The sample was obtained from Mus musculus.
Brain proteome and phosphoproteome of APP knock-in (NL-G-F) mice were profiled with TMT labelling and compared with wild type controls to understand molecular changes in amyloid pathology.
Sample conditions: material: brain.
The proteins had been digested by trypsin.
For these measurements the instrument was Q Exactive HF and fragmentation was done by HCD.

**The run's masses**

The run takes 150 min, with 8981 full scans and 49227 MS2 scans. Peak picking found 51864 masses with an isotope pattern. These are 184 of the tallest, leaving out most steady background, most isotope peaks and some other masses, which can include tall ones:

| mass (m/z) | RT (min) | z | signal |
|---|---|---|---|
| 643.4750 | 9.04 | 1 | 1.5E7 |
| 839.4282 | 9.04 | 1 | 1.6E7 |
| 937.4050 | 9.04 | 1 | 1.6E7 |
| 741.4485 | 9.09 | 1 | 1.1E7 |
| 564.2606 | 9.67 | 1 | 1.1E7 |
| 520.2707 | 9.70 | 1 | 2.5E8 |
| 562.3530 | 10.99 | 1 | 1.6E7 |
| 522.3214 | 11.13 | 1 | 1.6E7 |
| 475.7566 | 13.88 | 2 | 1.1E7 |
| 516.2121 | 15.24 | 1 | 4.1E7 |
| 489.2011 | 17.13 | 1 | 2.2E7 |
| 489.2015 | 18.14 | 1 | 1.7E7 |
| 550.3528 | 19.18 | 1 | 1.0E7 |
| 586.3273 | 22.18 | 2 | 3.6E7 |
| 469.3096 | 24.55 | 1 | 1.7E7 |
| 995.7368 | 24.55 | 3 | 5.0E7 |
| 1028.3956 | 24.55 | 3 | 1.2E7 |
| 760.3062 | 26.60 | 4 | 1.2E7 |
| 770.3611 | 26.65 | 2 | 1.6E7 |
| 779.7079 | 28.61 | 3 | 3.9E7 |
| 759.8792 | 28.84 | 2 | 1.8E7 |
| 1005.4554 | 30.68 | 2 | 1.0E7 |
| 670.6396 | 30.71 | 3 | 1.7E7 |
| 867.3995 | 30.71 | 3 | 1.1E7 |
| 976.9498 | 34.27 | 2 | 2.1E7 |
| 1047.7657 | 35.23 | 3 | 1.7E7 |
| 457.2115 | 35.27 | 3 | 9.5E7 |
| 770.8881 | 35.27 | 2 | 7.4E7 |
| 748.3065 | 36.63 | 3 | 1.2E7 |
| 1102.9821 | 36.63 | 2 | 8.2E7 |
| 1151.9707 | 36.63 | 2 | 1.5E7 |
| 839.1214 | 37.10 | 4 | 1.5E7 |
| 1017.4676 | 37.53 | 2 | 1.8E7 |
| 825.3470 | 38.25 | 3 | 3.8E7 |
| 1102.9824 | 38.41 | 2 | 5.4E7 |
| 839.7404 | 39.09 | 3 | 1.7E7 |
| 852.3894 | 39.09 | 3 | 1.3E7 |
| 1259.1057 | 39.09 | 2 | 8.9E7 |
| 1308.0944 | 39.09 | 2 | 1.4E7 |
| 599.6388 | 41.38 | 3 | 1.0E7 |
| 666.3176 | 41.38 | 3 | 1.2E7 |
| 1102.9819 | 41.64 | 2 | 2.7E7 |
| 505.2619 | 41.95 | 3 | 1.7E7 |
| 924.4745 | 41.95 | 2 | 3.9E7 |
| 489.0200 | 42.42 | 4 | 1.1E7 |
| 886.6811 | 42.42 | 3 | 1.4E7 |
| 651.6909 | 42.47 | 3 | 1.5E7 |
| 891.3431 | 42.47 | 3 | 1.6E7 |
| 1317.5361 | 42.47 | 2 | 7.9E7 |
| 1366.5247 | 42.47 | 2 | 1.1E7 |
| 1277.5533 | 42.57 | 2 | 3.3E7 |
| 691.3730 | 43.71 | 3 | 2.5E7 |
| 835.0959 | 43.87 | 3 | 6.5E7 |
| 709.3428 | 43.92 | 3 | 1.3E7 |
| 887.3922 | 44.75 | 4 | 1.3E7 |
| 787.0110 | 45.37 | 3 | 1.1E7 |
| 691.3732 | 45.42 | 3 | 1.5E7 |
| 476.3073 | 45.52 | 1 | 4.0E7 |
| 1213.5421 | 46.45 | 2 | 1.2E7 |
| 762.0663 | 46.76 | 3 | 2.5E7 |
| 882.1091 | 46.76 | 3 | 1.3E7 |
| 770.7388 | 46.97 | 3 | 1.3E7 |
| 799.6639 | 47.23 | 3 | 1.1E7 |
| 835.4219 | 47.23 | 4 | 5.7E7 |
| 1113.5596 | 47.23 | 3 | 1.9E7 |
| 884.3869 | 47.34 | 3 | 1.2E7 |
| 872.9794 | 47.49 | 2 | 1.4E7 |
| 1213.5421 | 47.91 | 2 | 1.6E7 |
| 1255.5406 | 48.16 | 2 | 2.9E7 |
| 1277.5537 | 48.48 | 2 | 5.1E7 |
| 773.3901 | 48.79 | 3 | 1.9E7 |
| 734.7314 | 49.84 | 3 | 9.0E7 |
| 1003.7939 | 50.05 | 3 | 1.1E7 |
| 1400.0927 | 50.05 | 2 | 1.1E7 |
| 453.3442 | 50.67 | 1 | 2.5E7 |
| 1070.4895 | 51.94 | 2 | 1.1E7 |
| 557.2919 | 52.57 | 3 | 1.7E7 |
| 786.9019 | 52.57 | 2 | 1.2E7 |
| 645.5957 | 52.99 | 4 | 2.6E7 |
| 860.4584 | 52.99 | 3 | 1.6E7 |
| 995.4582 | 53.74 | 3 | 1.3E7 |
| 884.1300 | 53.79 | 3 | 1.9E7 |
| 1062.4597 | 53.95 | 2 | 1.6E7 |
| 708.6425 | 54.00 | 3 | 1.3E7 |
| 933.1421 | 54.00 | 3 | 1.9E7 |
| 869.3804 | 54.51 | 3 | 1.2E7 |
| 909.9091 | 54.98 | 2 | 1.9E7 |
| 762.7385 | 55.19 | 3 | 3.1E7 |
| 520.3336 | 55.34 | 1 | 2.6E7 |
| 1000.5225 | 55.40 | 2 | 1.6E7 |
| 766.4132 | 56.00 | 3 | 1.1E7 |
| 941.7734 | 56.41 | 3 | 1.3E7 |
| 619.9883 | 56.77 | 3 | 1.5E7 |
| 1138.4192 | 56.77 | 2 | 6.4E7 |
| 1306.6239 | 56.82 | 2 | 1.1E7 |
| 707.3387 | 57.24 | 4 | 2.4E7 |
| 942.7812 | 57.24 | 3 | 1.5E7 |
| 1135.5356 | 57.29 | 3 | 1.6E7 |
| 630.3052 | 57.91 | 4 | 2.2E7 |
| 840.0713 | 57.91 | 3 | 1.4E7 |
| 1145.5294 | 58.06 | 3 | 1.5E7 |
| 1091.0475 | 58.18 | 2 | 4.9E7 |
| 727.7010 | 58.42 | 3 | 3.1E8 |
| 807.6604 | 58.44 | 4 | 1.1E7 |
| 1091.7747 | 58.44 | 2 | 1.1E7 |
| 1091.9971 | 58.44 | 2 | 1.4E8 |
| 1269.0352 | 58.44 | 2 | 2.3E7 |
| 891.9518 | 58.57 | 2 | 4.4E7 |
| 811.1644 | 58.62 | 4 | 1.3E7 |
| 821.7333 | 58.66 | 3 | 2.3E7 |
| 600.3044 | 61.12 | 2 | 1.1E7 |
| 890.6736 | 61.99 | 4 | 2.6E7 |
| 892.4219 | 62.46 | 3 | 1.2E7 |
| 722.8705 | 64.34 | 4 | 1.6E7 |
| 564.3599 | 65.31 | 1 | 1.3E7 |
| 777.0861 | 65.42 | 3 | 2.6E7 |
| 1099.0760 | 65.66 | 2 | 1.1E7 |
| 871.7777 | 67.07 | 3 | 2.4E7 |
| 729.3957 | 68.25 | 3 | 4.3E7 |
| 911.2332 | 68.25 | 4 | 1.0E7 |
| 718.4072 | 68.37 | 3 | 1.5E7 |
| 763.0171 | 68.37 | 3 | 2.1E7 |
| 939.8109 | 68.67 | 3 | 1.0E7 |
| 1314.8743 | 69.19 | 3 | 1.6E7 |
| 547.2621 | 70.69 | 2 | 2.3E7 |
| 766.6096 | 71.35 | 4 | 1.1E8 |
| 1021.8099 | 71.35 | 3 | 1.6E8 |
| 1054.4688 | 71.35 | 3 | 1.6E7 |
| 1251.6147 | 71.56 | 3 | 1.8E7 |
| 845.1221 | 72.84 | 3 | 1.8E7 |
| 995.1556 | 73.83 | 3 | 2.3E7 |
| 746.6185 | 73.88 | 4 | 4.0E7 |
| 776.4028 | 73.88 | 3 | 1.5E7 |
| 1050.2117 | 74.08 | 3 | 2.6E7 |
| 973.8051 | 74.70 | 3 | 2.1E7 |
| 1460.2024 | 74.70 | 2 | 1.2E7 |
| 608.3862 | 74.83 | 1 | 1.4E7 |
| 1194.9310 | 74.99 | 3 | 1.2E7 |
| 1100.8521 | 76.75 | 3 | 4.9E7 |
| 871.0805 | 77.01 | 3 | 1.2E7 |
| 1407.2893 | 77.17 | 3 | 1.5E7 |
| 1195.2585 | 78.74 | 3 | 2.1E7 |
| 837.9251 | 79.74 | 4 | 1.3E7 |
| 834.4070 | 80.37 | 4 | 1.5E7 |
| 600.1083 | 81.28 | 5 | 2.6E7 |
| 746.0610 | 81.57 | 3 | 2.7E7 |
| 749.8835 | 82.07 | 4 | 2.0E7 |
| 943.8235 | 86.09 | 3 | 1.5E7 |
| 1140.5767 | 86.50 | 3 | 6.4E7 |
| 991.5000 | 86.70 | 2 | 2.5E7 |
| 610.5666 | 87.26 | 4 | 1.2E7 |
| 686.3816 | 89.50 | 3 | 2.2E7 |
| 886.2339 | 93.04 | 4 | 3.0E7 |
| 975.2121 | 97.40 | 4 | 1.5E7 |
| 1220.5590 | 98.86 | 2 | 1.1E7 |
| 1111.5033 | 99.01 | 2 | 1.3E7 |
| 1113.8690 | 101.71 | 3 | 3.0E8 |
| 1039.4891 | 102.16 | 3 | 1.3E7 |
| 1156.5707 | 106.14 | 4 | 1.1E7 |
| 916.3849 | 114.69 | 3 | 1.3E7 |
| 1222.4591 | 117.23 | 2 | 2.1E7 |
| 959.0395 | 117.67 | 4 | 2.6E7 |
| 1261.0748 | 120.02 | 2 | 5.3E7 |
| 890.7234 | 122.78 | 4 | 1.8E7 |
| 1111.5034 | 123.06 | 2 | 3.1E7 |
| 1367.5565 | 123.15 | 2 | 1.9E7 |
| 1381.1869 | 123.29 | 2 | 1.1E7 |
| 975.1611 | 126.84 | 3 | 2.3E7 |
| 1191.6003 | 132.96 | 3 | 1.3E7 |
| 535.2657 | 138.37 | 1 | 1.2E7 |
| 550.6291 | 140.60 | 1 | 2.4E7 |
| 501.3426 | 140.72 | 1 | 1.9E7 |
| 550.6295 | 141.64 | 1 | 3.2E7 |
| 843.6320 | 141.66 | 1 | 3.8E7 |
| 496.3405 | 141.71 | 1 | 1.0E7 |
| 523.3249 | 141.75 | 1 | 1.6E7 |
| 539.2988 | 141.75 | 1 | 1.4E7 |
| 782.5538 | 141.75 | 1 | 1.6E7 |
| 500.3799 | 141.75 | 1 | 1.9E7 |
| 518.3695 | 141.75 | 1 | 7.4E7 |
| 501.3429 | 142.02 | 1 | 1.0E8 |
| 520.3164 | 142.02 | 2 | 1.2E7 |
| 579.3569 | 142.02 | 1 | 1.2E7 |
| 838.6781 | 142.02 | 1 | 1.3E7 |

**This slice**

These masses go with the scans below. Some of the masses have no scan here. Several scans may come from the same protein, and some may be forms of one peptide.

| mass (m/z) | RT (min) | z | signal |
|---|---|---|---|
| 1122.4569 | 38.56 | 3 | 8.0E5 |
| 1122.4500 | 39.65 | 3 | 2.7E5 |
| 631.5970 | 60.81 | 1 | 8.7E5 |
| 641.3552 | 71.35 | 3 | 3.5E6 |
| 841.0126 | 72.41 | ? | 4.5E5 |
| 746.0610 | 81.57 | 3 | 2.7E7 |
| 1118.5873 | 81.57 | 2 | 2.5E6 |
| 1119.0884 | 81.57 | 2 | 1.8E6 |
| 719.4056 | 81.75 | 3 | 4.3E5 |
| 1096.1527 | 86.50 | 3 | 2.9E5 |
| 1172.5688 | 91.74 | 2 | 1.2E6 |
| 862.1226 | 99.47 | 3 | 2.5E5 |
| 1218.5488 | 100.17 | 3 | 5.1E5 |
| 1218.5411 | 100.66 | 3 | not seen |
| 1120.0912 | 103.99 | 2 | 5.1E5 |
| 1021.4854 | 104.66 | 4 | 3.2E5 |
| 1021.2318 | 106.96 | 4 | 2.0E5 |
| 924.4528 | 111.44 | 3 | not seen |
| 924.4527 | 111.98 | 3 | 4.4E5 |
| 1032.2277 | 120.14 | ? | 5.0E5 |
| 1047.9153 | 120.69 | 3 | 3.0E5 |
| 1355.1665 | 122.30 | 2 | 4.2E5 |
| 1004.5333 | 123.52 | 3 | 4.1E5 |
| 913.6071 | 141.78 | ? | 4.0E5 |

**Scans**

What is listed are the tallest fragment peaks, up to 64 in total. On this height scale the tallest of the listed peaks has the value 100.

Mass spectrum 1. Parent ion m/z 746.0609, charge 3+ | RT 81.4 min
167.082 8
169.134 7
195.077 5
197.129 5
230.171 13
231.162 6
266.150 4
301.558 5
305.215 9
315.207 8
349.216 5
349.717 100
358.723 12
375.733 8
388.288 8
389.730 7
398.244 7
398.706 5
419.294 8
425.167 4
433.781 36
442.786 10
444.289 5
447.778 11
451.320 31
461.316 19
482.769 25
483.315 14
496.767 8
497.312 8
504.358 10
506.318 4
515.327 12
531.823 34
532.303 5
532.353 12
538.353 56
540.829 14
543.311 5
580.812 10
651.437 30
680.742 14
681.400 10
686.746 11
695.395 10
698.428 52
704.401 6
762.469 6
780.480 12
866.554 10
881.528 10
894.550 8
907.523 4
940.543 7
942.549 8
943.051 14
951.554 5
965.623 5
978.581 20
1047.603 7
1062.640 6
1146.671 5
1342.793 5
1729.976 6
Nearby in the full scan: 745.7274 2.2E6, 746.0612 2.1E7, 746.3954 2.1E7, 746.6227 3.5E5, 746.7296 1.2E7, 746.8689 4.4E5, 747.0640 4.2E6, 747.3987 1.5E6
Ion assignments: {"int PV-CO": 169.134, "int PV": 197.129, "b1++": 231.162, "intact tag": 305.215, "b3++": 315.207, "b4-H3PO4++": 349.717, "b5-H3PO4++": 398.244, "b4++": 398.706, "b6-H3PO4++": 447.778, "y1": 451.320, "b1": 461.316, "b6++": 496.767, "b7-H3PO4++": 497.312, "a2": 504.358, "b2-NH3": 515.327, "b2": 532.353, "y2": 538.353, "b8-H3PO4++": 580.812, "y3": 651.437, "b4-H3PO4": 698.428, "y4-H2O": 762.469, "y4": 780.480, "y5": 881.528, "b6-H3PO4": 894.550, "y6": 978.581, "y7-H3PO4": 1047.603, "y8-H3PO4": 1146.671, "y10-H3PO4": 1342.793}
Sequences that fit: {"(tmtpro)-RAPS(ph)PVVS(ph)PTELSK(tmtpro)": "99%"}

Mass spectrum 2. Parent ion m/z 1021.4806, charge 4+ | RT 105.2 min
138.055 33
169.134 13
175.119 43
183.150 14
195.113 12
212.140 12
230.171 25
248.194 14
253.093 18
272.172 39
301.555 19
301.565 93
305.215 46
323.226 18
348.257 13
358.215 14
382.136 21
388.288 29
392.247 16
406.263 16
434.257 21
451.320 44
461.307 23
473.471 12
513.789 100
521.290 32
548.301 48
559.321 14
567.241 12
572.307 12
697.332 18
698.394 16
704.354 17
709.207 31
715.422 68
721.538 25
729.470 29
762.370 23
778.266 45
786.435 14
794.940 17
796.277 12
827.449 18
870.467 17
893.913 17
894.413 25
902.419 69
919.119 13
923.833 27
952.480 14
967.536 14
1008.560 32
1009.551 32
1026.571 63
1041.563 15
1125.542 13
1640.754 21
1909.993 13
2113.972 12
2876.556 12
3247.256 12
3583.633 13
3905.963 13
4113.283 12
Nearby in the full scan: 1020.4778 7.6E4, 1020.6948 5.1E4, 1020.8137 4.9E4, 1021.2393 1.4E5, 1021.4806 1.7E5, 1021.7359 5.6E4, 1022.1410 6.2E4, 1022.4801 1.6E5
Ion assignments: {"y1": 175.119, "y2": 272.172, "intact tag": 305.215, "y6++": 358.215, "int DEH": 382.136, "b1": 392.247, "y9++": 513.789, "b3-H3PO4": 548.301, "y6-NH3": 698.394, "y12++": 704.354, "y6": 715.422, "b9-H3PO4++": 794.940, "y16-H3PO4++": 902.419, "y9-H2O": 1008.560, "y9-NH3": 1009.551, "y9": 1026.571, "b14-H3PO4++": 1041.563}
Sequences that fit: {"(tmtpro)-SSS(ph)PTSHWK(tmtpro)PLAPDPS(ph)DDEHDPVDSISRPR via the M+2 peak": "65%", "(tmtpro)-SS(ph)SPTSHWK(tmtpro)PLAPDPS(ph)DDEHDPVDSISRPR via the M+2 peak": "20%", "something unlisted": "15%"}
The fragments leave the site open.

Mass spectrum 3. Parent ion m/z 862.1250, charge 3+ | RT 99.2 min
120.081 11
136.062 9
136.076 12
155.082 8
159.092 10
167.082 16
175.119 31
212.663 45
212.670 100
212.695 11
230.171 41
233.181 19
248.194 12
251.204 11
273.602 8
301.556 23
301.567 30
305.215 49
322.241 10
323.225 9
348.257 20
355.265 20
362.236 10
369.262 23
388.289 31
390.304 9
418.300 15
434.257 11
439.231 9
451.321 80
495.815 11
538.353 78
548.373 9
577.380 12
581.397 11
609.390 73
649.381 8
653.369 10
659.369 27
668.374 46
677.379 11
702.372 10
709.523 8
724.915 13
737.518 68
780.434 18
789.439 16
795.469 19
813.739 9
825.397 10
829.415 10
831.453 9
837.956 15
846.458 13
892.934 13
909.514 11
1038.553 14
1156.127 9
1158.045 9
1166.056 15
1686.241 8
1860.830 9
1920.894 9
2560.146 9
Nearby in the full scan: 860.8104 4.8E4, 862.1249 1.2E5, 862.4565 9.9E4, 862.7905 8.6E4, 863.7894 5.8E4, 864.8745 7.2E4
Ion assignments: {"imm. W": 159.092, "intact tag": 305.215, "b1++": 369.262, "y1": 451.321, "b4-H3PO4++": 495.815, "y2": 538.353, "y3": 609.390, "b7-H3PO4++": 668.374, "a1": 709.523, "b8-H3PO4++": 724.915, "b1": 737.518, "b9-H3PO4++": 789.439, "y4": 795.469, "b9-H2O++": 829.415, "b10-H3PO4++": 846.458, "y5": 909.514, "y6": 1038.553}
Sequences that fit: {"(tmtpro)-K(tmtpro)PSS(ph)ETDIENWASK(tmtpro)": "60%", "(tmtpro)-K(tmtpro)PS(ph)SETDIENWASK(tmtpro)": "35%"}
The fragments leave the site open.

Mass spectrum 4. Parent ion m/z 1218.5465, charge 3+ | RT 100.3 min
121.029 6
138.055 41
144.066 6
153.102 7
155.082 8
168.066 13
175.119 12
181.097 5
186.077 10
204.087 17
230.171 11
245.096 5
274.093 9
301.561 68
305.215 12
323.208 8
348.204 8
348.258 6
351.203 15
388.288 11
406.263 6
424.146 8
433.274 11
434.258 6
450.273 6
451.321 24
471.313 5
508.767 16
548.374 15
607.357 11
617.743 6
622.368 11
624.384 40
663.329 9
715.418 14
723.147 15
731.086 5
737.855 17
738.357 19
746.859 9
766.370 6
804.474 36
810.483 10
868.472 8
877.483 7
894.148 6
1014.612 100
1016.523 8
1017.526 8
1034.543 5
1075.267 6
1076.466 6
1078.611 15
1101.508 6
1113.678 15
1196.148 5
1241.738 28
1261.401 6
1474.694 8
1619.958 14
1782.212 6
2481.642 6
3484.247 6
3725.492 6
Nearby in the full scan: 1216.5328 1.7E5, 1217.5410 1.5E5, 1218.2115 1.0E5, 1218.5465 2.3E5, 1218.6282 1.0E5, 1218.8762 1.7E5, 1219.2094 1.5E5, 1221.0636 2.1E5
Ion assignments: {"y1": 175.119, "intact tag": 305.215, "b1": 433.274, "b6-H3PO4++": 508.767, "y6-NH3": 607.357, "y6": 624.384, "b4-H3PO4": 715.418, "b10-H3PO4++": 737.855, "b10-H3PO4++ M+1": 738.357, "b11-H3PO4++": 766.370, "y8-CH4SO": 804.474, "y8": 868.472, "y10-CH4SO": 1014.612, "b6-H3PO4": 1016.523, "b6-H3PO4 M+1": 1017.526, "y10": 1078.611, "y11-CH4SO": 1113.678, "y13-CH4SO": 1241.738, "b10-H3PO4": 1474.694}
Sequences that fit: {"(tmtpro)-QRGS(ph)WDSQQDGSGYES(ph)DGAVPLPM(ox)PGPVVR via the M+1 peak": "30%", "(tmtpro)-QRGS(ph)WDSQQDGS(ph)GYESDGAVPLPM(ox)PGPVVR via the M+1 peak": "20%", "(tmtpro)-QRGS(ph)WDSQQDGSGY(ph)ESDGAVPLPM(ox)PGPVVR via the M+1 peak": "20%", "(tmtpro)-QRGSWDS(ph)QQDGSGYES(ph)DGAVPLPM(ox)PGPVVR via the M+1 peak": "10%", "something unlisted": "20%"}
The fragments leave the site open.

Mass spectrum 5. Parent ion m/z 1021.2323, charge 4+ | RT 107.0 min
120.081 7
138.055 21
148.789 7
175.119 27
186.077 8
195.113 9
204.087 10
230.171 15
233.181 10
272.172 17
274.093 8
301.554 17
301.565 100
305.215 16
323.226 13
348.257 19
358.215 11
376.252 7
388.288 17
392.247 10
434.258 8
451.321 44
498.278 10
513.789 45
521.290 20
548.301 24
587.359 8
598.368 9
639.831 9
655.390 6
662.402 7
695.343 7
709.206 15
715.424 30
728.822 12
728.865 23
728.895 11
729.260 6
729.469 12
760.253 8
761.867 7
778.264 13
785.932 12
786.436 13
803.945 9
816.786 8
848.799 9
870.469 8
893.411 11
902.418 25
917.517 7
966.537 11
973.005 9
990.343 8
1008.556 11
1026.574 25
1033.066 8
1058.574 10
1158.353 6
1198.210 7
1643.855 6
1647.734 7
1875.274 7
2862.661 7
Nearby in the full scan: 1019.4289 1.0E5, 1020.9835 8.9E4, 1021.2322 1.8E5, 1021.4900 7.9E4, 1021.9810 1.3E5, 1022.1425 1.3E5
Ion assignments: {"y1": 175.119, "y2": 272.172, "intact tag": 305.215, "y6++": 358.215, "b1": 392.247, "y4-NH3": 498.278, "y9++": 513.789, "b3-H3PO4": 548.301, "y11++": 639.831, "y12-H2O++": 695.343, "y6": 715.424, "y13++": 761.867, "y16-H3PO4++": 902.418, "y9-H2O": 1008.556, "y9": 1026.574}
Sequences that fit: {"(tmtpro)-SSS(ph)PTSHWK(tmtpro)PLAPDPS(ph)DDEHDPVDSISRPR via the M+1 peak": "55%", "(tmtpro)-SS(ph)SPTSHWK(tmtpro)PLAPDPS(ph)DDEHDPVDSISRPR via the M+1 peak": "15%", "(tmtpro)-SSS(ph)PTS(ph)HWK(tmtpro)PLAPDPSDDEHDPVDSISRPR via the M+1 peak": "5%", "something unlisted": "25%"}
The fragments leave the site open.

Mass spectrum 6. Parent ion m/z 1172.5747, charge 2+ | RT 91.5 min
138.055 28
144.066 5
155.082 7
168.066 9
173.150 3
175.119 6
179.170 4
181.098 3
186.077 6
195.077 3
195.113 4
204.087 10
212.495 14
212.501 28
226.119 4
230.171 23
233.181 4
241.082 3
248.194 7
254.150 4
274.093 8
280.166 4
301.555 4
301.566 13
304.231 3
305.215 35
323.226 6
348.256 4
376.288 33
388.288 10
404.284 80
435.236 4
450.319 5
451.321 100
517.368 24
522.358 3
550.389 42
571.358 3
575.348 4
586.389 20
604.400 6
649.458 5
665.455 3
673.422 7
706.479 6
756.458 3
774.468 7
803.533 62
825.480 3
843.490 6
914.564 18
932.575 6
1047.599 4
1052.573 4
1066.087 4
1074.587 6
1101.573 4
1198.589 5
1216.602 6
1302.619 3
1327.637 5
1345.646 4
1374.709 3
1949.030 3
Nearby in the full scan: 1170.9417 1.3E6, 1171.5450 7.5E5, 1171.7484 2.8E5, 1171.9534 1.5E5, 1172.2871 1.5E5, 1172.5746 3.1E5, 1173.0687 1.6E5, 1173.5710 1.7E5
Ion assignments: {"int PG": 155.082, "int PGV": 254.150, "intact tag": 305.215, "a1": 376.288, "b1": 404.284, "y1": 451.321, "b2": 517.368, "y2": 550.389, "b3-H2O": 586.389, "b3": 604.400, "y3": 649.458, "b4-H3PO4": 673.422, "y4": 706.479, "b5-H3PO4": 774.468, "y5": 803.533, "y6-H2O": 914.564, "y6": 932.575, "y7": 1047.599, "y10-H3PO4": 1374.709}
Sequences that fit: {"(tmtpro)-VLSS(ph)TS(ph)EEDEPGVVK(tmtpro)": "60%", "(tmtpro)-VLSST(ph)S(ph)EEDEPGVVK(tmtpro)": "20%", "(tmtpro)-VLS(ph)STS(ph)EEDEPGVVK(tmtpro)": "5%"}
The fragments leave the site open.

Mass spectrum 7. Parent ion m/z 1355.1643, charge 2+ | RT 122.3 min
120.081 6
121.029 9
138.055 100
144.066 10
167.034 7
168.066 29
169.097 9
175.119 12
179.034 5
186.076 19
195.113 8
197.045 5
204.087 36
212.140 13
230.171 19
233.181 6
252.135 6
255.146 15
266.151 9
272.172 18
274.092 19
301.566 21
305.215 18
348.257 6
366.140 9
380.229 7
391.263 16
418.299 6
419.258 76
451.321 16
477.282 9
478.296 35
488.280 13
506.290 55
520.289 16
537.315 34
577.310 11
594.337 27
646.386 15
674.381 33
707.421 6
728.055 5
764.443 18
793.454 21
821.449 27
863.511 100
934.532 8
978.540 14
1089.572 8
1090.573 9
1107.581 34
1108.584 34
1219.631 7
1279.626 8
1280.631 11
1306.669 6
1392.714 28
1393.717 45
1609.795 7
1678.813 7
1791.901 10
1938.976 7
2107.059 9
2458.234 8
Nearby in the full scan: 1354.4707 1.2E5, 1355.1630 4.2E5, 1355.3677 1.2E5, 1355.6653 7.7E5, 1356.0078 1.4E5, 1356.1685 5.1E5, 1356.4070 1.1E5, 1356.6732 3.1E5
Ion assignments: {"imm. F": 120.081, "int PA": 169.097, "y1": 175.119, "int PP": 195.113, "int GPP": 252.135, "y2-NH3": 255.146, "int PPA": 266.151, "y2": 272.172, "intact tag": 305.215, "a1": 391.263, "b1": 419.258, "a2": 478.296, "b2-H2O": 488.280, "b2": 506.290, "y5-NH3": 520.289, "y5": 537.315, "y6-NH3": 577.310, "y6": 594.337, "a4": 646.386, "b4": 674.381, "y7": 707.421, "y8": 764.443, "a5": 793.454, "b5": 821.449, "y9": 863.511, "b6": 934.532, "y10": 978.540, "y11-H2O": 1089.572, "y11-H2O M+1": 1090.573, "y11": 1107.581, "y11 M+1": 1108.584, "b9-H3PO4": 1219.631, "y13": 1279.626, "y13 M+1": 1280.631, "y14": 1392.714, "y14 M+1": 1393.717}
Sequences that fit: {"(tmtpro)-NSPAFLS(ph)TDLGDEDVGLGPPAPR": "60%", "(tmtpro)-NSPAFLST(ph)DLGDEDVGLGPPAPR": "35%"}
The fragments leave the site open.

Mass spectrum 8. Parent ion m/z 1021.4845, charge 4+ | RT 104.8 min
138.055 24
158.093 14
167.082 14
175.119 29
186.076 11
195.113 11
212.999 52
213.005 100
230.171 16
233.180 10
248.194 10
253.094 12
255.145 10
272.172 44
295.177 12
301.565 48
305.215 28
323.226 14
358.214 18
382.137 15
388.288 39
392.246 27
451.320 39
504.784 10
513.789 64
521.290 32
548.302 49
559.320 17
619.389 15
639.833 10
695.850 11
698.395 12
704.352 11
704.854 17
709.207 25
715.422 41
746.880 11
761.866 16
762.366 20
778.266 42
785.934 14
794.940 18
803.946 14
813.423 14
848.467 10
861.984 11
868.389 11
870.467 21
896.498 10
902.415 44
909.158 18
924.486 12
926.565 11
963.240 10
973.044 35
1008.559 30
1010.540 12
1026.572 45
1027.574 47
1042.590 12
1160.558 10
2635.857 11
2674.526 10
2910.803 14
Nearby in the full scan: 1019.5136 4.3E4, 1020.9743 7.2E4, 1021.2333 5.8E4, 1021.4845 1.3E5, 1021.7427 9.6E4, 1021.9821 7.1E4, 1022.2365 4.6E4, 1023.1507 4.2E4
Ion assignments: {"y1-NH3": 158.093, "y1": 175.119, "y2-NH3": 255.145, "y2": 272.172, "intact tag": 305.215, "y6++": 358.214, "int DEH": 382.137, "b1": 392.246, "y9-H2O++": 504.784, "y9++": 513.789, "b3-H3PO4": 548.302, "y11++": 639.833, "y6-NH3": 698.395, "y12++": 704.352, "y12++ M+1": 704.854, "y6": 715.422, "y13++": 761.866, "y13++ M+1": 762.366, "b9-H3PO4++": 794.940, "y7-NH3": 813.423, "y16-H3PO4++": 902.415, "y9-H2O": 1008.559, "y9": 1026.572, "y9 M+1": 1027.574}
Sequences that fit: {"(tmtpro)-SSS(ph)PTSHWK(tmtpro)PLAPDPS(ph)DDEHDPVDSISRPR via the M+2 peak": "65%", "(tmtpro)-SS(ph)SPTSHWK(tmtpro)PLAPDPS(ph)DDEHDPVDSISRPR via the M+2 peak": "20%", "something unlisted": "15%"}
The fragments leave the site open.

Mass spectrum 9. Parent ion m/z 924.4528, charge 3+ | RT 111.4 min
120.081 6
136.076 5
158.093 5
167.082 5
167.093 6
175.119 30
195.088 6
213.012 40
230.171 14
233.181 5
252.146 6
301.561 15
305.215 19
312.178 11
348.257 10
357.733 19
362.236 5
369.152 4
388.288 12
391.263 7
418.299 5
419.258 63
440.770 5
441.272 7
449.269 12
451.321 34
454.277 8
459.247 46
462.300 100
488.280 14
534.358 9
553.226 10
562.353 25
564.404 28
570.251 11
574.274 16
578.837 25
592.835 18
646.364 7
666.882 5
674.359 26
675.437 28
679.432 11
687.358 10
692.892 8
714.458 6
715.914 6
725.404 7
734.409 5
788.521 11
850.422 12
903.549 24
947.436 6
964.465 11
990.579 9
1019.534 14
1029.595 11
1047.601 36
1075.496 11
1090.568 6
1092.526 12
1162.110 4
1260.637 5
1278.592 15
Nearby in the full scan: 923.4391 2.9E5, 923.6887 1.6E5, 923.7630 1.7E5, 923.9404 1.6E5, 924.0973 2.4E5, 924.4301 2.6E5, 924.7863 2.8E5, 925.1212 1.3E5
Ion assignments: {"intact tag": 305.215, "b1": 362.236, "b2": 449.269, "y1": 451.321, "a3": 534.358, "b3": 562.353, "y2": 564.404, "b9++": 592.835, "b4": 675.437, "y3": 679.432, "b11++": 692.892, "b12-H3PO4++": 734.409, "b5": 788.521, "b6": 903.549, "b7": 990.579, "b8-H2O": 1029.595, "b8": 1047.601}
Sequences that fit: {"(tmtpro)-GSIILDSGHLST(ph)ASS(ph)SDDLK(tmtpro)": "25%", "(tmtpro)-GSIILDSGHLST(ph)ASSS(ph)DDLK(tmtpro)": "20%", "(tmtpro)-GSIILDSGHLST(ph)AS(ph)SSDDLK(tmtpro)": "20%", "(tmtpro)-GSIILDSGHLSTAS(ph)S(ph)SDDLK(tmtpro)": "5%", "something unlisted": "30%"}
The fragments leave the site open.

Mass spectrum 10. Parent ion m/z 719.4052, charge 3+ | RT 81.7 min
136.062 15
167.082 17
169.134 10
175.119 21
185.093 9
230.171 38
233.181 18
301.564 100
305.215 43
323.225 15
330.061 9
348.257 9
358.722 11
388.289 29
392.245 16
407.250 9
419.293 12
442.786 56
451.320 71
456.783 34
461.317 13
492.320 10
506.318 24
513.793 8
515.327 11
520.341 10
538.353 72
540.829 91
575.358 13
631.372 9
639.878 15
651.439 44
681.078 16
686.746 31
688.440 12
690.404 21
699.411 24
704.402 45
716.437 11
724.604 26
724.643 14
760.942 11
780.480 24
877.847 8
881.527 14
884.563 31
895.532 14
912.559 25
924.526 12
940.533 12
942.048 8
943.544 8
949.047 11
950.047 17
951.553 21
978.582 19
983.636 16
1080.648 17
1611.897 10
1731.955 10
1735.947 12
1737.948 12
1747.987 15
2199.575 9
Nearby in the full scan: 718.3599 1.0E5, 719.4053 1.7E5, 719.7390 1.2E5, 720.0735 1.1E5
Relative to scan 1, this peptide measures about 79.97 Da lighter. Shared peaks include that scan's b1, y1, y2, y3, y4, y5 and y6. Moved by the same mass, divided by the ion's charge: that scan's b4++ to 358.722, b6++ to 456.783.
Ion assignments: {"int PS-H2O": 167.082, "int PS": 185.093, "intact tag": 305.215, "b4++": 358.722, "b5++": 407.250, "y1": 451.320, "b6++": 456.783, "b1": 461.317, "b7++": 506.318, "b2-NH3": 515.327, "y2-H2O": 520.341, "y2": 538.353, "b8-H3PO4++": 540.829, "b10-H3PO4++": 639.878, "y3": 651.439, "parent-H3PO4+++": 686.746, "a4": 688.440, "b4-NH3": 699.411, "b11-H3PO4++": 704.402, "b4": 716.437, "b12-H3PO4++": 760.942, "y4": 780.480, "y5": 881.527, "a6": 884.563, "b6-NH3": 895.532, "b6": 912.559, "y6": 978.582, "b8-H3PO4": 1080.648}
Sequences that fit: {"(tmtpro)-RAPSPVVS(ph)PTELSK(tmtpro)": "99%"}

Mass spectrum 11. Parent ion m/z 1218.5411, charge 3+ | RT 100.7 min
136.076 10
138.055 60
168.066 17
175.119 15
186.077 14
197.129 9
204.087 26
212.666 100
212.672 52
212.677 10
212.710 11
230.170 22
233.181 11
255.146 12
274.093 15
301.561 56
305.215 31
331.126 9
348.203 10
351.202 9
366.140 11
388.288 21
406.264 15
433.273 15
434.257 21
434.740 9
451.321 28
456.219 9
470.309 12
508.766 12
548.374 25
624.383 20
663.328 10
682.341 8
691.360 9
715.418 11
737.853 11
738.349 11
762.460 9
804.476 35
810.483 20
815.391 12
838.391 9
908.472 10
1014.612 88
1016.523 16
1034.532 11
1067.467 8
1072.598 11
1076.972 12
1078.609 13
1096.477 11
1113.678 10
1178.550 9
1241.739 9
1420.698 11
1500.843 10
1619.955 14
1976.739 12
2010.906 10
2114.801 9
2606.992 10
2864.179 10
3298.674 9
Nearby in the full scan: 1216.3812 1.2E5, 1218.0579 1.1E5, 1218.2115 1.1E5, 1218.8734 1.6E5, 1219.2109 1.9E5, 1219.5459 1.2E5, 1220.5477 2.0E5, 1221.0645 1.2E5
Ion assignments: {"imm. Y": 136.076, "y1": 175.119, "intact tag": 305.215, "b1": 433.273, "y8++": 434.740, "y4": 470.309, "b6-H3PO4++": 508.766, "y6": 624.383, "b4-H3PO4": 715.418, "b10-H3PO4++": 737.853, "b10-H3PO4++ M+1": 738.349, "y8-CH4SO": 804.476, "b13-H3PO4++": 838.391, "y10-CH4SO": 1014.612, "b6-H3PO4": 1016.523, "y10": 1078.609, "y11-CH4SO": 1113.678, "y13-CH4SO": 1241.739, "b23-H2O": 2864.179}
Sequences that fit: {"(tmtpro)-QRGS(ph)WDSQQDGSGYES(ph)DGAVPLPM(ox)PGPVVR via the M+1 peak": "55%", "(tmtpro)-QRGS(ph)WDSQQDGSGY(ph)ESDGAVPLPM(ox)PGPVVR via the M+1 peak": "25%", "(tmtpro)-QRGSWDS(ph)QQDGSGYES(ph)DGAVPLPM(ox)PGPVVR via the M+1 peak": "5%", "something unlisted": "15%"}
The fragments leave the site open.

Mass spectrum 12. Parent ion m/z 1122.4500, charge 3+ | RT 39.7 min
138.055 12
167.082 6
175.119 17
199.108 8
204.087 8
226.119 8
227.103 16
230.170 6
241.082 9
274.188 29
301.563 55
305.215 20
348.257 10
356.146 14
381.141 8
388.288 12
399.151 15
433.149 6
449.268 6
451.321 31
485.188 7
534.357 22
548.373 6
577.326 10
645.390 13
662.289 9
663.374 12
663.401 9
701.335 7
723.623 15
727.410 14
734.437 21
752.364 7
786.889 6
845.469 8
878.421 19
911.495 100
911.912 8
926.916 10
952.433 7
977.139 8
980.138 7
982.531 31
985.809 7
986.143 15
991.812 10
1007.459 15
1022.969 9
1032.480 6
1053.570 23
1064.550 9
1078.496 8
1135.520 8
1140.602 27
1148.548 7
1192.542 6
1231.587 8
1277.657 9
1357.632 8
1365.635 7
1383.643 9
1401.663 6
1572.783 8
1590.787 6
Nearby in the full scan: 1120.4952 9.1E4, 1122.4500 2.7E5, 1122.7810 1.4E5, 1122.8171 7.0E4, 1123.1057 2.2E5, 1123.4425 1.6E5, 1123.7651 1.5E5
Ion assignments: {"y1": 175.119, "y2": 274.188, "intact tag": 305.215, "b3": 663.374, "y6": 727.410, "y15-H3PO4++": 786.889, "y8": 911.495, "y9": 982.531, "y10": 1053.570, "y11": 1140.602, "b8-H3PO4": 1148.548, "y12": 1277.657, "y15-H3PO4": 1572.783}
Sequences that fit: {"(tmtpro)-SRDES(ph)ASETS(ph)T(ph)PS(ph)EHSAAPSPQVEVR": "25%", "(tmtpro)-SRDESAS(ph)ETS(ph)T(ph)PS(ph)EHSAAPSPQVEVR": "15%", "(tmtpro)-SRDES(ph)ASET(ph)ST(ph)PS(ph)EHSAAPSPQVEVR": "15%", "(tmtpro)-SRDESAS(ph)ET(ph)ST(ph)PS(ph)EHSAAPSPQVEVR": "5%", "something unlisted": "40%"}
The fragments leave the site open.

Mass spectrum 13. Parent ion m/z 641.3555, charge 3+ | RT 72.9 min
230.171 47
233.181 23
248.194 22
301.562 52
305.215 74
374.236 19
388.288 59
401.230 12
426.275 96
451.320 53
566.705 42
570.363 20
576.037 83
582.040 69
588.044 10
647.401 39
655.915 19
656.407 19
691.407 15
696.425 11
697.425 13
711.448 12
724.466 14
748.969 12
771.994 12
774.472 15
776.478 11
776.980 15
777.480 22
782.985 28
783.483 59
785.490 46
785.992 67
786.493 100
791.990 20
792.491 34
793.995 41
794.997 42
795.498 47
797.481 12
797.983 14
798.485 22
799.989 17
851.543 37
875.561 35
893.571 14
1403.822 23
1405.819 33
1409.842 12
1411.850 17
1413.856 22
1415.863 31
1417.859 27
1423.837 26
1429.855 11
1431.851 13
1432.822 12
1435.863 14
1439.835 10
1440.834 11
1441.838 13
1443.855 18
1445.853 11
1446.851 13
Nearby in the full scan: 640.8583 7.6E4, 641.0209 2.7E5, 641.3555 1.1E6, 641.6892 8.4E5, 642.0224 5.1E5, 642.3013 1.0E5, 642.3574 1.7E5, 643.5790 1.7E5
Ion assignments: {"intact tag": 305.215, "y4++": 426.275, "y1": 451.320, "y4": 851.543, "y6-H2O": 1432.822}
Sequences that fit: {"(tmtpro)-S(ph)K(tmtpro)S(ph)PFRK(tmtpro)": "85%", "something unlisted": "15%"}

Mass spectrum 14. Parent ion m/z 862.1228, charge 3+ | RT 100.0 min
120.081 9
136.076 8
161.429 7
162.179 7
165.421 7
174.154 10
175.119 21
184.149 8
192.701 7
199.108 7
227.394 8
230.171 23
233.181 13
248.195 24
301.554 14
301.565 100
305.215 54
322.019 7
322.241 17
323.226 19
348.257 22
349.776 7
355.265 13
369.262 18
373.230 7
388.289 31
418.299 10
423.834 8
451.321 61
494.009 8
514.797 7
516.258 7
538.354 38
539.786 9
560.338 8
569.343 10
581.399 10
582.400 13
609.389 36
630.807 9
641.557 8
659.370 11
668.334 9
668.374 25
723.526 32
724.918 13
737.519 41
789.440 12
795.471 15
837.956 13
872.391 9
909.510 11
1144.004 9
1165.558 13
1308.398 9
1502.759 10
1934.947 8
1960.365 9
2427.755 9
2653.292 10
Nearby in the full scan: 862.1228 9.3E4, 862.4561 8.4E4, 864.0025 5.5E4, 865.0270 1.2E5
Ion assignments: {"intact tag": 305.215, "b1++": 369.262, "y1": 451.321, "y2": 538.354, "b5-H3PO4++": 560.338, "y3": 609.389, "b7-H3PO4++": 668.374, "b8-H3PO4++": 724.918, "b1": 737.519, "b9-H3PO4++": 789.440, "y4": 795.471, "y5": 909.510}
Sequences that fit: {"(tmtpro)-K(tmtpro)PSS(ph)ETDIENWASK(tmtpro)": "35%", "(tmtpro)-K(tmtpro)PSSET(ph)DIENWASK(tmtpro)": "35%", "(tmtpro)-K(tmtpro)PS(ph)SETDIENWASK(tmtpro)": "30%"}
The fragments leave the site open.

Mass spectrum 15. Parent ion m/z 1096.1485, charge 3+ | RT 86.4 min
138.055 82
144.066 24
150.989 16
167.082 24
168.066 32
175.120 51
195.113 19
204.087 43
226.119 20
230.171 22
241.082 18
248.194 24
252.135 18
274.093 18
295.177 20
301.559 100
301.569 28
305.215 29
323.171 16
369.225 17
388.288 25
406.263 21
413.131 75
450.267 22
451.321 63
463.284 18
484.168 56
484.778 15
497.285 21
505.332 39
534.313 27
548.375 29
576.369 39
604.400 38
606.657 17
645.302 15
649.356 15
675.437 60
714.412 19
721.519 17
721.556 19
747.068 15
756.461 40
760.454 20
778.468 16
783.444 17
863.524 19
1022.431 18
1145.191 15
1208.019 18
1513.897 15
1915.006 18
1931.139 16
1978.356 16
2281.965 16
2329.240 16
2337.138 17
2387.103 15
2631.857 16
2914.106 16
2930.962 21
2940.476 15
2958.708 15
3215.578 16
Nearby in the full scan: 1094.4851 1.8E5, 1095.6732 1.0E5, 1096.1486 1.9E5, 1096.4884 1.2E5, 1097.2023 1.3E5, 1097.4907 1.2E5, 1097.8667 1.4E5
Ion assignments: nothing assigned
Sequences that fit: no confident match

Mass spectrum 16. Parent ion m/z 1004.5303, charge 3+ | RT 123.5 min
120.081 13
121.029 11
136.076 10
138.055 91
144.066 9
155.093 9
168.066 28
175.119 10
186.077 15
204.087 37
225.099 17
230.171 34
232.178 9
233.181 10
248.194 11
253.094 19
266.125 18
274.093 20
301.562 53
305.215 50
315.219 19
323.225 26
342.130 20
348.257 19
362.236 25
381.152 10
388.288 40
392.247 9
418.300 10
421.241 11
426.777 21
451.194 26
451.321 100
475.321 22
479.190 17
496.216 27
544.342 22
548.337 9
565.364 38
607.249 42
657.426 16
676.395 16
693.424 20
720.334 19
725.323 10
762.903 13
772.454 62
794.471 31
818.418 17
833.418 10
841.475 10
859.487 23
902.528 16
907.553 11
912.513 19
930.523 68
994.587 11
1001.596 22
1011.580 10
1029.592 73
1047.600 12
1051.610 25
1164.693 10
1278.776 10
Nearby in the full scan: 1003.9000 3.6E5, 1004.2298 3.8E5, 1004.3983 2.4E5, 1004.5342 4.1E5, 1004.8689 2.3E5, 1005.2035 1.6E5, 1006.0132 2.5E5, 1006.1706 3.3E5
Ion assignments: {"intact tag": 305.215, "int PED": 342.130, "b1": 362.236, "int DHQ": 381.152, "y1": 451.321, "b2": 475.321, "int PEDH": 479.190, "b3-H3PO4": 544.342, "y2-NH3": 548.337, "y2": 565.364, "int PEDHQ": 607.249, "b4-H3PO4": 657.426, "y3-NH3": 676.395, "y3": 693.424, "int PEDHQL": 720.334, "b5-H3PO4": 772.454, "y4": 794.471, "b13-H3PO4++": 818.418, "b6-H3PO4": 859.487, "y5": 907.553, "b7-H3PO4": 930.523, "y6": 994.587, "b8-H3PO4": 1029.592, "y7": 1051.610, "y8": 1164.693}
Sequences that fit: {"(tmtpro)-GLS(ph)LDSAVPEDHQLLGSLTQNK(tmtpro) via the M+1 peak": "98%"}

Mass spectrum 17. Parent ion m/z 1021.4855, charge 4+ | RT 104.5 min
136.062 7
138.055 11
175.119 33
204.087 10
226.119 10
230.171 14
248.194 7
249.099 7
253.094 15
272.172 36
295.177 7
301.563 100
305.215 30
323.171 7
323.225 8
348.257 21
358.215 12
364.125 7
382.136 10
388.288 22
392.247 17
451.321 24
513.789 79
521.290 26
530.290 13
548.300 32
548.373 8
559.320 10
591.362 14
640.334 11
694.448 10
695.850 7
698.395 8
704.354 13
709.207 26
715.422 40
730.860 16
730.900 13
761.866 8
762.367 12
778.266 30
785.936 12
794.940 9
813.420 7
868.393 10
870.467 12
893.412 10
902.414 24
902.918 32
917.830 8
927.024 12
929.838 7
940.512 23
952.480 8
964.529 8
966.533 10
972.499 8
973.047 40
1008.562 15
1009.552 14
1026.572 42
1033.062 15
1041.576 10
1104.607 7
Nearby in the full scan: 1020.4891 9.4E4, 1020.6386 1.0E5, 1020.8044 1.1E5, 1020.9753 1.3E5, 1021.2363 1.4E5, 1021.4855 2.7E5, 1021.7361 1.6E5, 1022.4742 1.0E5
Ion assignments: {"y1": 175.119, "y2": 272.172, "intact tag": 305.215, "y6++": 358.215, "int DEH-H2O": 364.125, "int DEH": 382.136, "b1": 392.247, "y9++": 513.789, "b3-H3PO4": 548.300, "y6-NH3": 698.395, "y12++": 704.354, "y6": 715.422, "y13++": 761.866, "y13++ M+1": 762.367, "b9-H3PO4++": 794.940, "y7-NH3": 813.420, "y16-H3PO4++": 902.414, "y16-H3PO4++ M+1": 902.918, "y9-H2O": 1008.562, "y9-NH3": 1009.552, "y9": 1026.572, "b14-H3PO4++": 1041.576}
Sequences that fit: {"(tmtpro)-SSS(ph)PTSHWK(tmtpro)PLAPDPS(ph)DDEHDPVDSISRPR via the M+2 peak": "60%", "(tmtpro)-SS(ph)SPTSHWK(tmtpro)PLAPDPS(ph)DDEHDPVDSISRPR via the M+2 peak": "15%", "something unlisted": "25%"}
The fragments leave the site open.

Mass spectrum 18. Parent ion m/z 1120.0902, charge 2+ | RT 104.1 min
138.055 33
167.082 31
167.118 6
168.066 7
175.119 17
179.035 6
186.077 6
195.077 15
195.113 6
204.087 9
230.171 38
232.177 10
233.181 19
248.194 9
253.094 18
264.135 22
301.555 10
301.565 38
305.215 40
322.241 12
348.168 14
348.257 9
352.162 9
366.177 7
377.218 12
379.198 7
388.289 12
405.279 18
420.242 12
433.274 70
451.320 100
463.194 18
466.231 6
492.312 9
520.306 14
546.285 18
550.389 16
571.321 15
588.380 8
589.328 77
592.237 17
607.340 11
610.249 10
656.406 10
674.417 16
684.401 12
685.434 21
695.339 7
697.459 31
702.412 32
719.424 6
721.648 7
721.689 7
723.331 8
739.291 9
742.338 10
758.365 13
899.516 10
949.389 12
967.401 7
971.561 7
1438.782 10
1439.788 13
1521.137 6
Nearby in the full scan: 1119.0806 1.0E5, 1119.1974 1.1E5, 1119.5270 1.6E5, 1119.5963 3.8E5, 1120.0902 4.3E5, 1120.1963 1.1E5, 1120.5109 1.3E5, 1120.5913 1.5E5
Ion assignments: {"intact tag": 305.215, "a1": 405.279, "b1": 433.274, "y1": 451.320, "a2": 492.312, "b2": 520.306, "y2": 550.389, "b3-H3PO4": 589.328, "y3": 697.459, "b4-H3PO4": 702.412, "y5": 899.516, "y12": 1438.782, "y12 M+1": 1439.788}
Sequences that fit: {"(tmtpro)-QSS(ph)LPGTGGVASDFVK(tmtpro) via the M+1 peak": "90%"}

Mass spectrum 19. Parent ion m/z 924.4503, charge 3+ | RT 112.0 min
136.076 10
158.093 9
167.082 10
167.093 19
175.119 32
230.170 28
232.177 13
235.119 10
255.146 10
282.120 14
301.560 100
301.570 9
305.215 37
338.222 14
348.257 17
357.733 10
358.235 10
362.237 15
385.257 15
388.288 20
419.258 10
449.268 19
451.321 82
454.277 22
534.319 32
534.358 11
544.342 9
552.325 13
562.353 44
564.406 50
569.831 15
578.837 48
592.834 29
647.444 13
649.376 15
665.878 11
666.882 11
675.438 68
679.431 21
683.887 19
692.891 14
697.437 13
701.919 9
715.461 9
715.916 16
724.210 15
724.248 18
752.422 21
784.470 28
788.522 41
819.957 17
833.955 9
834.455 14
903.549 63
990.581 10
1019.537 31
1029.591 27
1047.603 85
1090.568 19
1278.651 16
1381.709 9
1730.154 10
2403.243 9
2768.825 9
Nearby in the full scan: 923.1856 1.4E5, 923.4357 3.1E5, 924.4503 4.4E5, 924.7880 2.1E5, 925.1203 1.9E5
Ion assignments: {"int SGH": 282.120, "intact tag": 305.215, "b1": 362.237, "b2": 449.268, "y1": 451.321, "a3": 534.358, "b3-H2O": 544.342, "b3": 562.353, "y2": 564.406, "b9++": 592.834, "a4": 647.444, "b10++": 649.376, "b4": 675.438, "y3": 679.431, "b11-H3PO4++": 683.887, "b5": 788.522, "b6": 903.549, "b7": 990.581, "b8-H2O": 1029.591, "b8": 1047.603}
Sequences that fit: {"(tmtpro)-GSIILDSGHLS(ph)TASS(ph)SDDLK(tmtpro)": "15%", "(tmtpro)-GSIILDSGHLS(ph)TAS(ph)SSDDLK(tmtpro)": "15%", "(tmtpro)-GSIILDSGHLSTASS(ph)S(ph)DDLK(tmtpro)": "15%", "(tmtpro)-GSIILDSGHLSTAS(ph)S(ph)SDDLK(tmtpro)": "15%", "something unlisted": "40%"}
The fragments leave the site open.

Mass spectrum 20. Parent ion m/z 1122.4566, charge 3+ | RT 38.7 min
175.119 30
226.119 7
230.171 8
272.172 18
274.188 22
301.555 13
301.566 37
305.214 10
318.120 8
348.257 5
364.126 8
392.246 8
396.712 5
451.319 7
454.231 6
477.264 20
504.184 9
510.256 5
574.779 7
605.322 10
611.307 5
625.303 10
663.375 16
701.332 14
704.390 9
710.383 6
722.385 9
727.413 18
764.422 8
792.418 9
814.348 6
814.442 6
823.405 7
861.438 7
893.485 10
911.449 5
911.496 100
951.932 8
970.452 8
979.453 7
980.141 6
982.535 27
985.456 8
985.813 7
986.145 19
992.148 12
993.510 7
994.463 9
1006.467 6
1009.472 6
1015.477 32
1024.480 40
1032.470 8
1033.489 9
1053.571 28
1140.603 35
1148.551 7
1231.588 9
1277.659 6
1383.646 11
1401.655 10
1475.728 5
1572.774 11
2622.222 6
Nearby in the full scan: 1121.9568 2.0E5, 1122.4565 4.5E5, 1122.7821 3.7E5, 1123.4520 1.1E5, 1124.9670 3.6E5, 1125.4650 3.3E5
Ion assignments: {"y1": 175.119, "int PQ": 226.119, "y2": 274.188, "intact tag": 305.214, "b1": 392.246, "b4++": 396.712, "int PQVE": 454.231, "b7-H3PO4++": 510.256, "b8-H3PO4++": 574.779, "b9-H3PO4++": 625.303, "b3": 663.375, "y6-NH3": 710.383, "y6": 727.413, "a4": 764.422, "b4": 792.418, "y7": 814.442, "b5-H3PO4": 861.438, "y8-H2O": 893.485, "y8": 911.496, "y9": 982.535, "y10": 1053.571, "y11": 1140.603, "b8-H3PO4": 1148.551, "y12": 1277.659, "y14-H3PO4": 1475.728, "y15-H3PO4": 1572.774}
Sequences that fit: {"(tmtpro)-SRDES(ph)ASETS(ph)T(ph)PS(ph)EHSAAPSPQVEVR": "50%", "(tmtpro)-SRDESAS(ph)ETS(ph)T(ph)PS(ph)EHSAAPSPQVEVR": "35%"}
The fragments leave the site open.

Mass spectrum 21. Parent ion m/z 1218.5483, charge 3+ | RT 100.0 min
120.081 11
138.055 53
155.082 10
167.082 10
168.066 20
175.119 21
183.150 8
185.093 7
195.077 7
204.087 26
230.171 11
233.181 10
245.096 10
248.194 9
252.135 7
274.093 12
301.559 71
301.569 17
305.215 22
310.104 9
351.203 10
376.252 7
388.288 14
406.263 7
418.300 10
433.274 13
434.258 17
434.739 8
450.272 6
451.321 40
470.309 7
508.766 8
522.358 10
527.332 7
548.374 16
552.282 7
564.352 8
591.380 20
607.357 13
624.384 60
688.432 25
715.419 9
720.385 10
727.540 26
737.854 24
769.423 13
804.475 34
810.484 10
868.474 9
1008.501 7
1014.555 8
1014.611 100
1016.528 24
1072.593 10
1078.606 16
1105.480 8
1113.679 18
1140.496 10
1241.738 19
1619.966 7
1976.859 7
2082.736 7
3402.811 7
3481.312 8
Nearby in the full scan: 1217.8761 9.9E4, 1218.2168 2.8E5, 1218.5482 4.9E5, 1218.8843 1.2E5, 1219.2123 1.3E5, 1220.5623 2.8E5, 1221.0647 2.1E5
Ion assignments: {"y1": 175.119, "int PGP": 252.135, "intact tag": 305.215, "int PGPV": 351.203, "b1": 433.274, "y8++": 434.739, "int PGPVV": 450.272, "y4": 470.309, "b6-H3PO4++": 508.766, "y5": 527.332, "b7-H3PO4++": 552.282, "y6-NH3": 607.357, "y6": 624.384, "b4-H3PO4": 715.419, "b10-H3PO4++": 737.854, "y8-CH4SO": 804.475, "y8": 868.474, "y10-CH4SO": 1014.611, "b6-H3PO4": 1016.528, "y10": 1078.606, "y11-CH4SO": 1113.679, "y13-CH4SO": 1241.738}
Sequences that fit: {"(tmtpro)-QRGS(ph)WDSQQDGSGYES(ph)DGAVPLPM(ox)PGPVVR via the M+1 peak": "35%", "(tmtpro)-QRGS(ph)WDSQQDGS(ph)GYESDGAVPLPM(ox)PGPVVR via the M+1 peak": "25%", "(tmtpro)-QRGS(ph)WDSQQDGSGY(ph)ESDGAVPLPM(ox)PGPVVR via the M+1 peak": "25%"}
The fragments leave the site open.

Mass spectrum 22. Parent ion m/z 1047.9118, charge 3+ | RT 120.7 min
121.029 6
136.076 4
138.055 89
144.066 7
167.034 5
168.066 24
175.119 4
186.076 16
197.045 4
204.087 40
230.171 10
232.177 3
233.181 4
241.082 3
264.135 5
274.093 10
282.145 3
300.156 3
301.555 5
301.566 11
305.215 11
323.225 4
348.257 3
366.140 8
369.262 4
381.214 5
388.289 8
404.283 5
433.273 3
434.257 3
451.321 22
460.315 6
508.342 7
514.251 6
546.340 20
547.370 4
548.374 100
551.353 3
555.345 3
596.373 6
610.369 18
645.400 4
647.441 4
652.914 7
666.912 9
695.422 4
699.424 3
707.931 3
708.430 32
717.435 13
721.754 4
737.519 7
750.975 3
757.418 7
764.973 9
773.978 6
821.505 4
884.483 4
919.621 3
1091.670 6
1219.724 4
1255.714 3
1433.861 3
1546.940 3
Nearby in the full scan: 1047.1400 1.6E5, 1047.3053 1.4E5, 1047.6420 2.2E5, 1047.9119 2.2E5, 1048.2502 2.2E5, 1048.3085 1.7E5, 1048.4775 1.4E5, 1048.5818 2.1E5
Ion assignments: {"imm. Y": 136.076, "int PTT-H2O": 282.145, "int PTT": 300.156, "intact tag": 305.215, "b1++": 369.262, "y1": 451.321, "b3-H3PO4++": 460.315, "int PTTVD": 514.251, "b5-H3PO4++": 546.340, "y2": 548.374, "b6-H3PO4++": 610.369, "y3": 647.441, "b7-H3PO4++": 666.912, "b1": 737.519, "b8-H2O++": 757.418, "b9-H3PO4++": 773.978, "y5": 821.505, "b3-H3PO4": 919.621, "b5-H3PO4": 1091.670, "b6-H3PO4": 1219.724, "b8-H3PO4": 1433.861, "b9-H3PO4": 1546.940}
Sequences that fit: {"(tmtpro)-K(tmtpro)LS(ph)GDQITLPTTVDYSSVPK(tmtpro)": "99%"}

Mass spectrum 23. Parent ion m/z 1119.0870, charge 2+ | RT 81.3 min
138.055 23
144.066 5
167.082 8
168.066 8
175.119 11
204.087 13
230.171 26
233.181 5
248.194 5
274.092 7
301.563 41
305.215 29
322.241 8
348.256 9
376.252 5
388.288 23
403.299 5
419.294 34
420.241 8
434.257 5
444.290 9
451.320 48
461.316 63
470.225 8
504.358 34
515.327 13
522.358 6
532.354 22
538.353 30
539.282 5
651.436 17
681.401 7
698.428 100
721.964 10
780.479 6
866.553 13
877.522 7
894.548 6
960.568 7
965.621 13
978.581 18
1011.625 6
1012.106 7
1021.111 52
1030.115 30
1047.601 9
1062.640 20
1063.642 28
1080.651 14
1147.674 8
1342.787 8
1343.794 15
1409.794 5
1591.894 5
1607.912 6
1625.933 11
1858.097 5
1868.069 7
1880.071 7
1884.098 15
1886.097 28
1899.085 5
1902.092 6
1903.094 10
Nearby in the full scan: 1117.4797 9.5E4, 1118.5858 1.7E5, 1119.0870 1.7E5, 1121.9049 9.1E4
Ion assignments: {"intact tag": 305.215, "y1": 451.320, "b1": 461.316, "a2": 504.358, "b2-NH3": 515.327, "b2": 532.354, "y2": 538.353, "y3": 651.436, "b4-H3PO4": 698.428, "y4": 780.479, "b6-H3PO4": 894.548, "y6-H2O": 960.568, "y6": 978.581, "y7-H3PO4": 1047.601, "y10-H3PO4": 1342.787, "y10-H3PO4 M+1": 1343.794}
Sequences that fit: {"(tmtpro)-RAPS(ph)PVVS(ph)PTELSK(tmtpro) via the M+1 peak": "80%", "(tmtpro)-RAPS(ph)PVVSPT(ph)ELSK(tmtpro) via the M+1 peak": "15%"}
The fragments leave the site open.

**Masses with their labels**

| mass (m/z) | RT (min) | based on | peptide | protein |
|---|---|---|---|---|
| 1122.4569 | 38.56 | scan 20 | (tmtpro)-SRDES(ph)ASETS(ph)T(ph)PS(ph)EHSAAPSPQVEVR (site uncertain) | Myo18a |
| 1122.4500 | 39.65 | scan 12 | (tmtpro)-SRDES(ph)ASETS(ph)T(ph)PS(ph)EHSAAPSPQVEVR (only a guess) | Myo18a, if the peptide is right |
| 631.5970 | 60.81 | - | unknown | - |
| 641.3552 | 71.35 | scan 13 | (tmtpro)-S(ph)K(tmtpro)S(ph)PFRK(tmtpro) | Rbm39 |
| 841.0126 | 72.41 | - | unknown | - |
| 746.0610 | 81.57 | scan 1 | (tmtpro)-RAPS(ph)PVVS(ph)PTELSK(tmtpro) | Shank2 |
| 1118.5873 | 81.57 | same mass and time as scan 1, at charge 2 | (tmtpro)-RAPS(ph)PVVS(ph)PTELSK(tmtpro) | Shank2 |
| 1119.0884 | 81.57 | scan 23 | (tmtpro)-RAPS(ph)PVVS(ph)PTELSK(tmtpro) via the M+1 peak (site uncertain) | Shank2 |
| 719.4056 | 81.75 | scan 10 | (tmtpro)-RAPSPVVS(ph)PTELSK(tmtpro) | Shank2 |
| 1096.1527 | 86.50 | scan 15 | unknown | - |
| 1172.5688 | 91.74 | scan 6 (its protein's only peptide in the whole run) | (tmtpro)-VLSS(ph)TS(ph)EEDEPGVVK(tmtpro) (site uncertain) | Ncoa7 (rests on one peptide) |
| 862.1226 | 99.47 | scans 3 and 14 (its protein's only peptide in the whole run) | (tmtpro)-K(tmtpro)PSS(ph)ETDIENWASK(tmtpro) (site uncertain) | Arhgap39 (rests on one peptide) |
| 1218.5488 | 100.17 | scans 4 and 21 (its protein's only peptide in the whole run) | (tmtpro)-QRGS(ph)WDSQQDGSGYES(ph)DGAVPLPM(ox)PGPVVR via the M+1 peak (site uncertain) | Arhgap39 (rests on one peptide) |
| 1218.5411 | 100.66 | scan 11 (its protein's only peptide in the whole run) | (tmtpro)-QRGS(ph)WDSQQDGSGYES(ph)DGAVPLPM(ox)PGPVVR via the M+1 peak (site uncertain) | Arhgap39 (rests on one peptide) |
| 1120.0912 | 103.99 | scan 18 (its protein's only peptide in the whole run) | (tmtpro)-QSS(ph)LPGTGGVASDFVK(tmtpro) via the M+1 peak | Wnk2 (rests on one peptide) |
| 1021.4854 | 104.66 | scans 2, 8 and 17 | (tmtpro)-SSS(ph)PTSHWK(tmtpro)PLAPDPS(ph)DDEHDPVDSISRPR via the M+2 peak (site uncertain) | Myo18a |
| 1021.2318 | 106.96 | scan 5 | (tmtpro)-SSS(ph)PTSHWK(tmtpro)PLAPDPS(ph)DDEHDPVDSISRPR via the M+1 peak (uncertain) | Myo18a, if the peptide is right |
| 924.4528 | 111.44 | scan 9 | (tmtpro)-GSIILDSGHLST(ph)ASS(ph)SDDLK(tmtpro) (only a guess) | Myo18a, if the peptide is right |
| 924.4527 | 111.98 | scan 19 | (tmtpro)-GSIILDSGHLS(ph)TASS(ph)SDDLK(tmtpro) (only a guess) | Myo18a, if the peptide is right |
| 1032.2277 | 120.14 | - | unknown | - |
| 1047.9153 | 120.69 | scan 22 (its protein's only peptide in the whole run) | (tmtpro)-K(tmtpro)LS(ph)GDQITLPTTVDYSSVPK(tmtpro) | Ebag9 (rests on one peptide) |
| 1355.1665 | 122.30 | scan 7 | (tmtpro)-NSPAFLS(ph)TDLGDEDVGLGPPAPR (site uncertain) | Shank2 |
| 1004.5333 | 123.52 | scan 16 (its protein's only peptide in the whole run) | (tmtpro)-GLS(ph)LDSAVPEDHQLLGSLTQNK(tmtpro) via the M+1 peak | Tph2 (rests on one peptide) |
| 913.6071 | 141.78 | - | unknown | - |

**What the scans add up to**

- Scans 1, 7, 10 and 23: 2 peptides of SH3 and multiple ankyrin repeat domains protein 2 (Shank2, Q80Z38). These scans cover residues 723-745 and 1331-1344 of its 1476 residues.
- Scans 2 and 20: 2 peptides of Unconventional myosin-XVIIIa (Myo18a, Q9JMH9). These scans cover residues 145-170 and 2001-2030 of its 2050 residues. Scans 5, 8, 9, 12, 17 and 19 may belong here too.
- Scans 3, 11, 14 and 21: 2 peptides of Rho GTPase-activating protein 39 (Arhgap39, P59281). These scans cover residues 565-594 and 680-693 of its 1107 residues. Scan 4 may belong here too.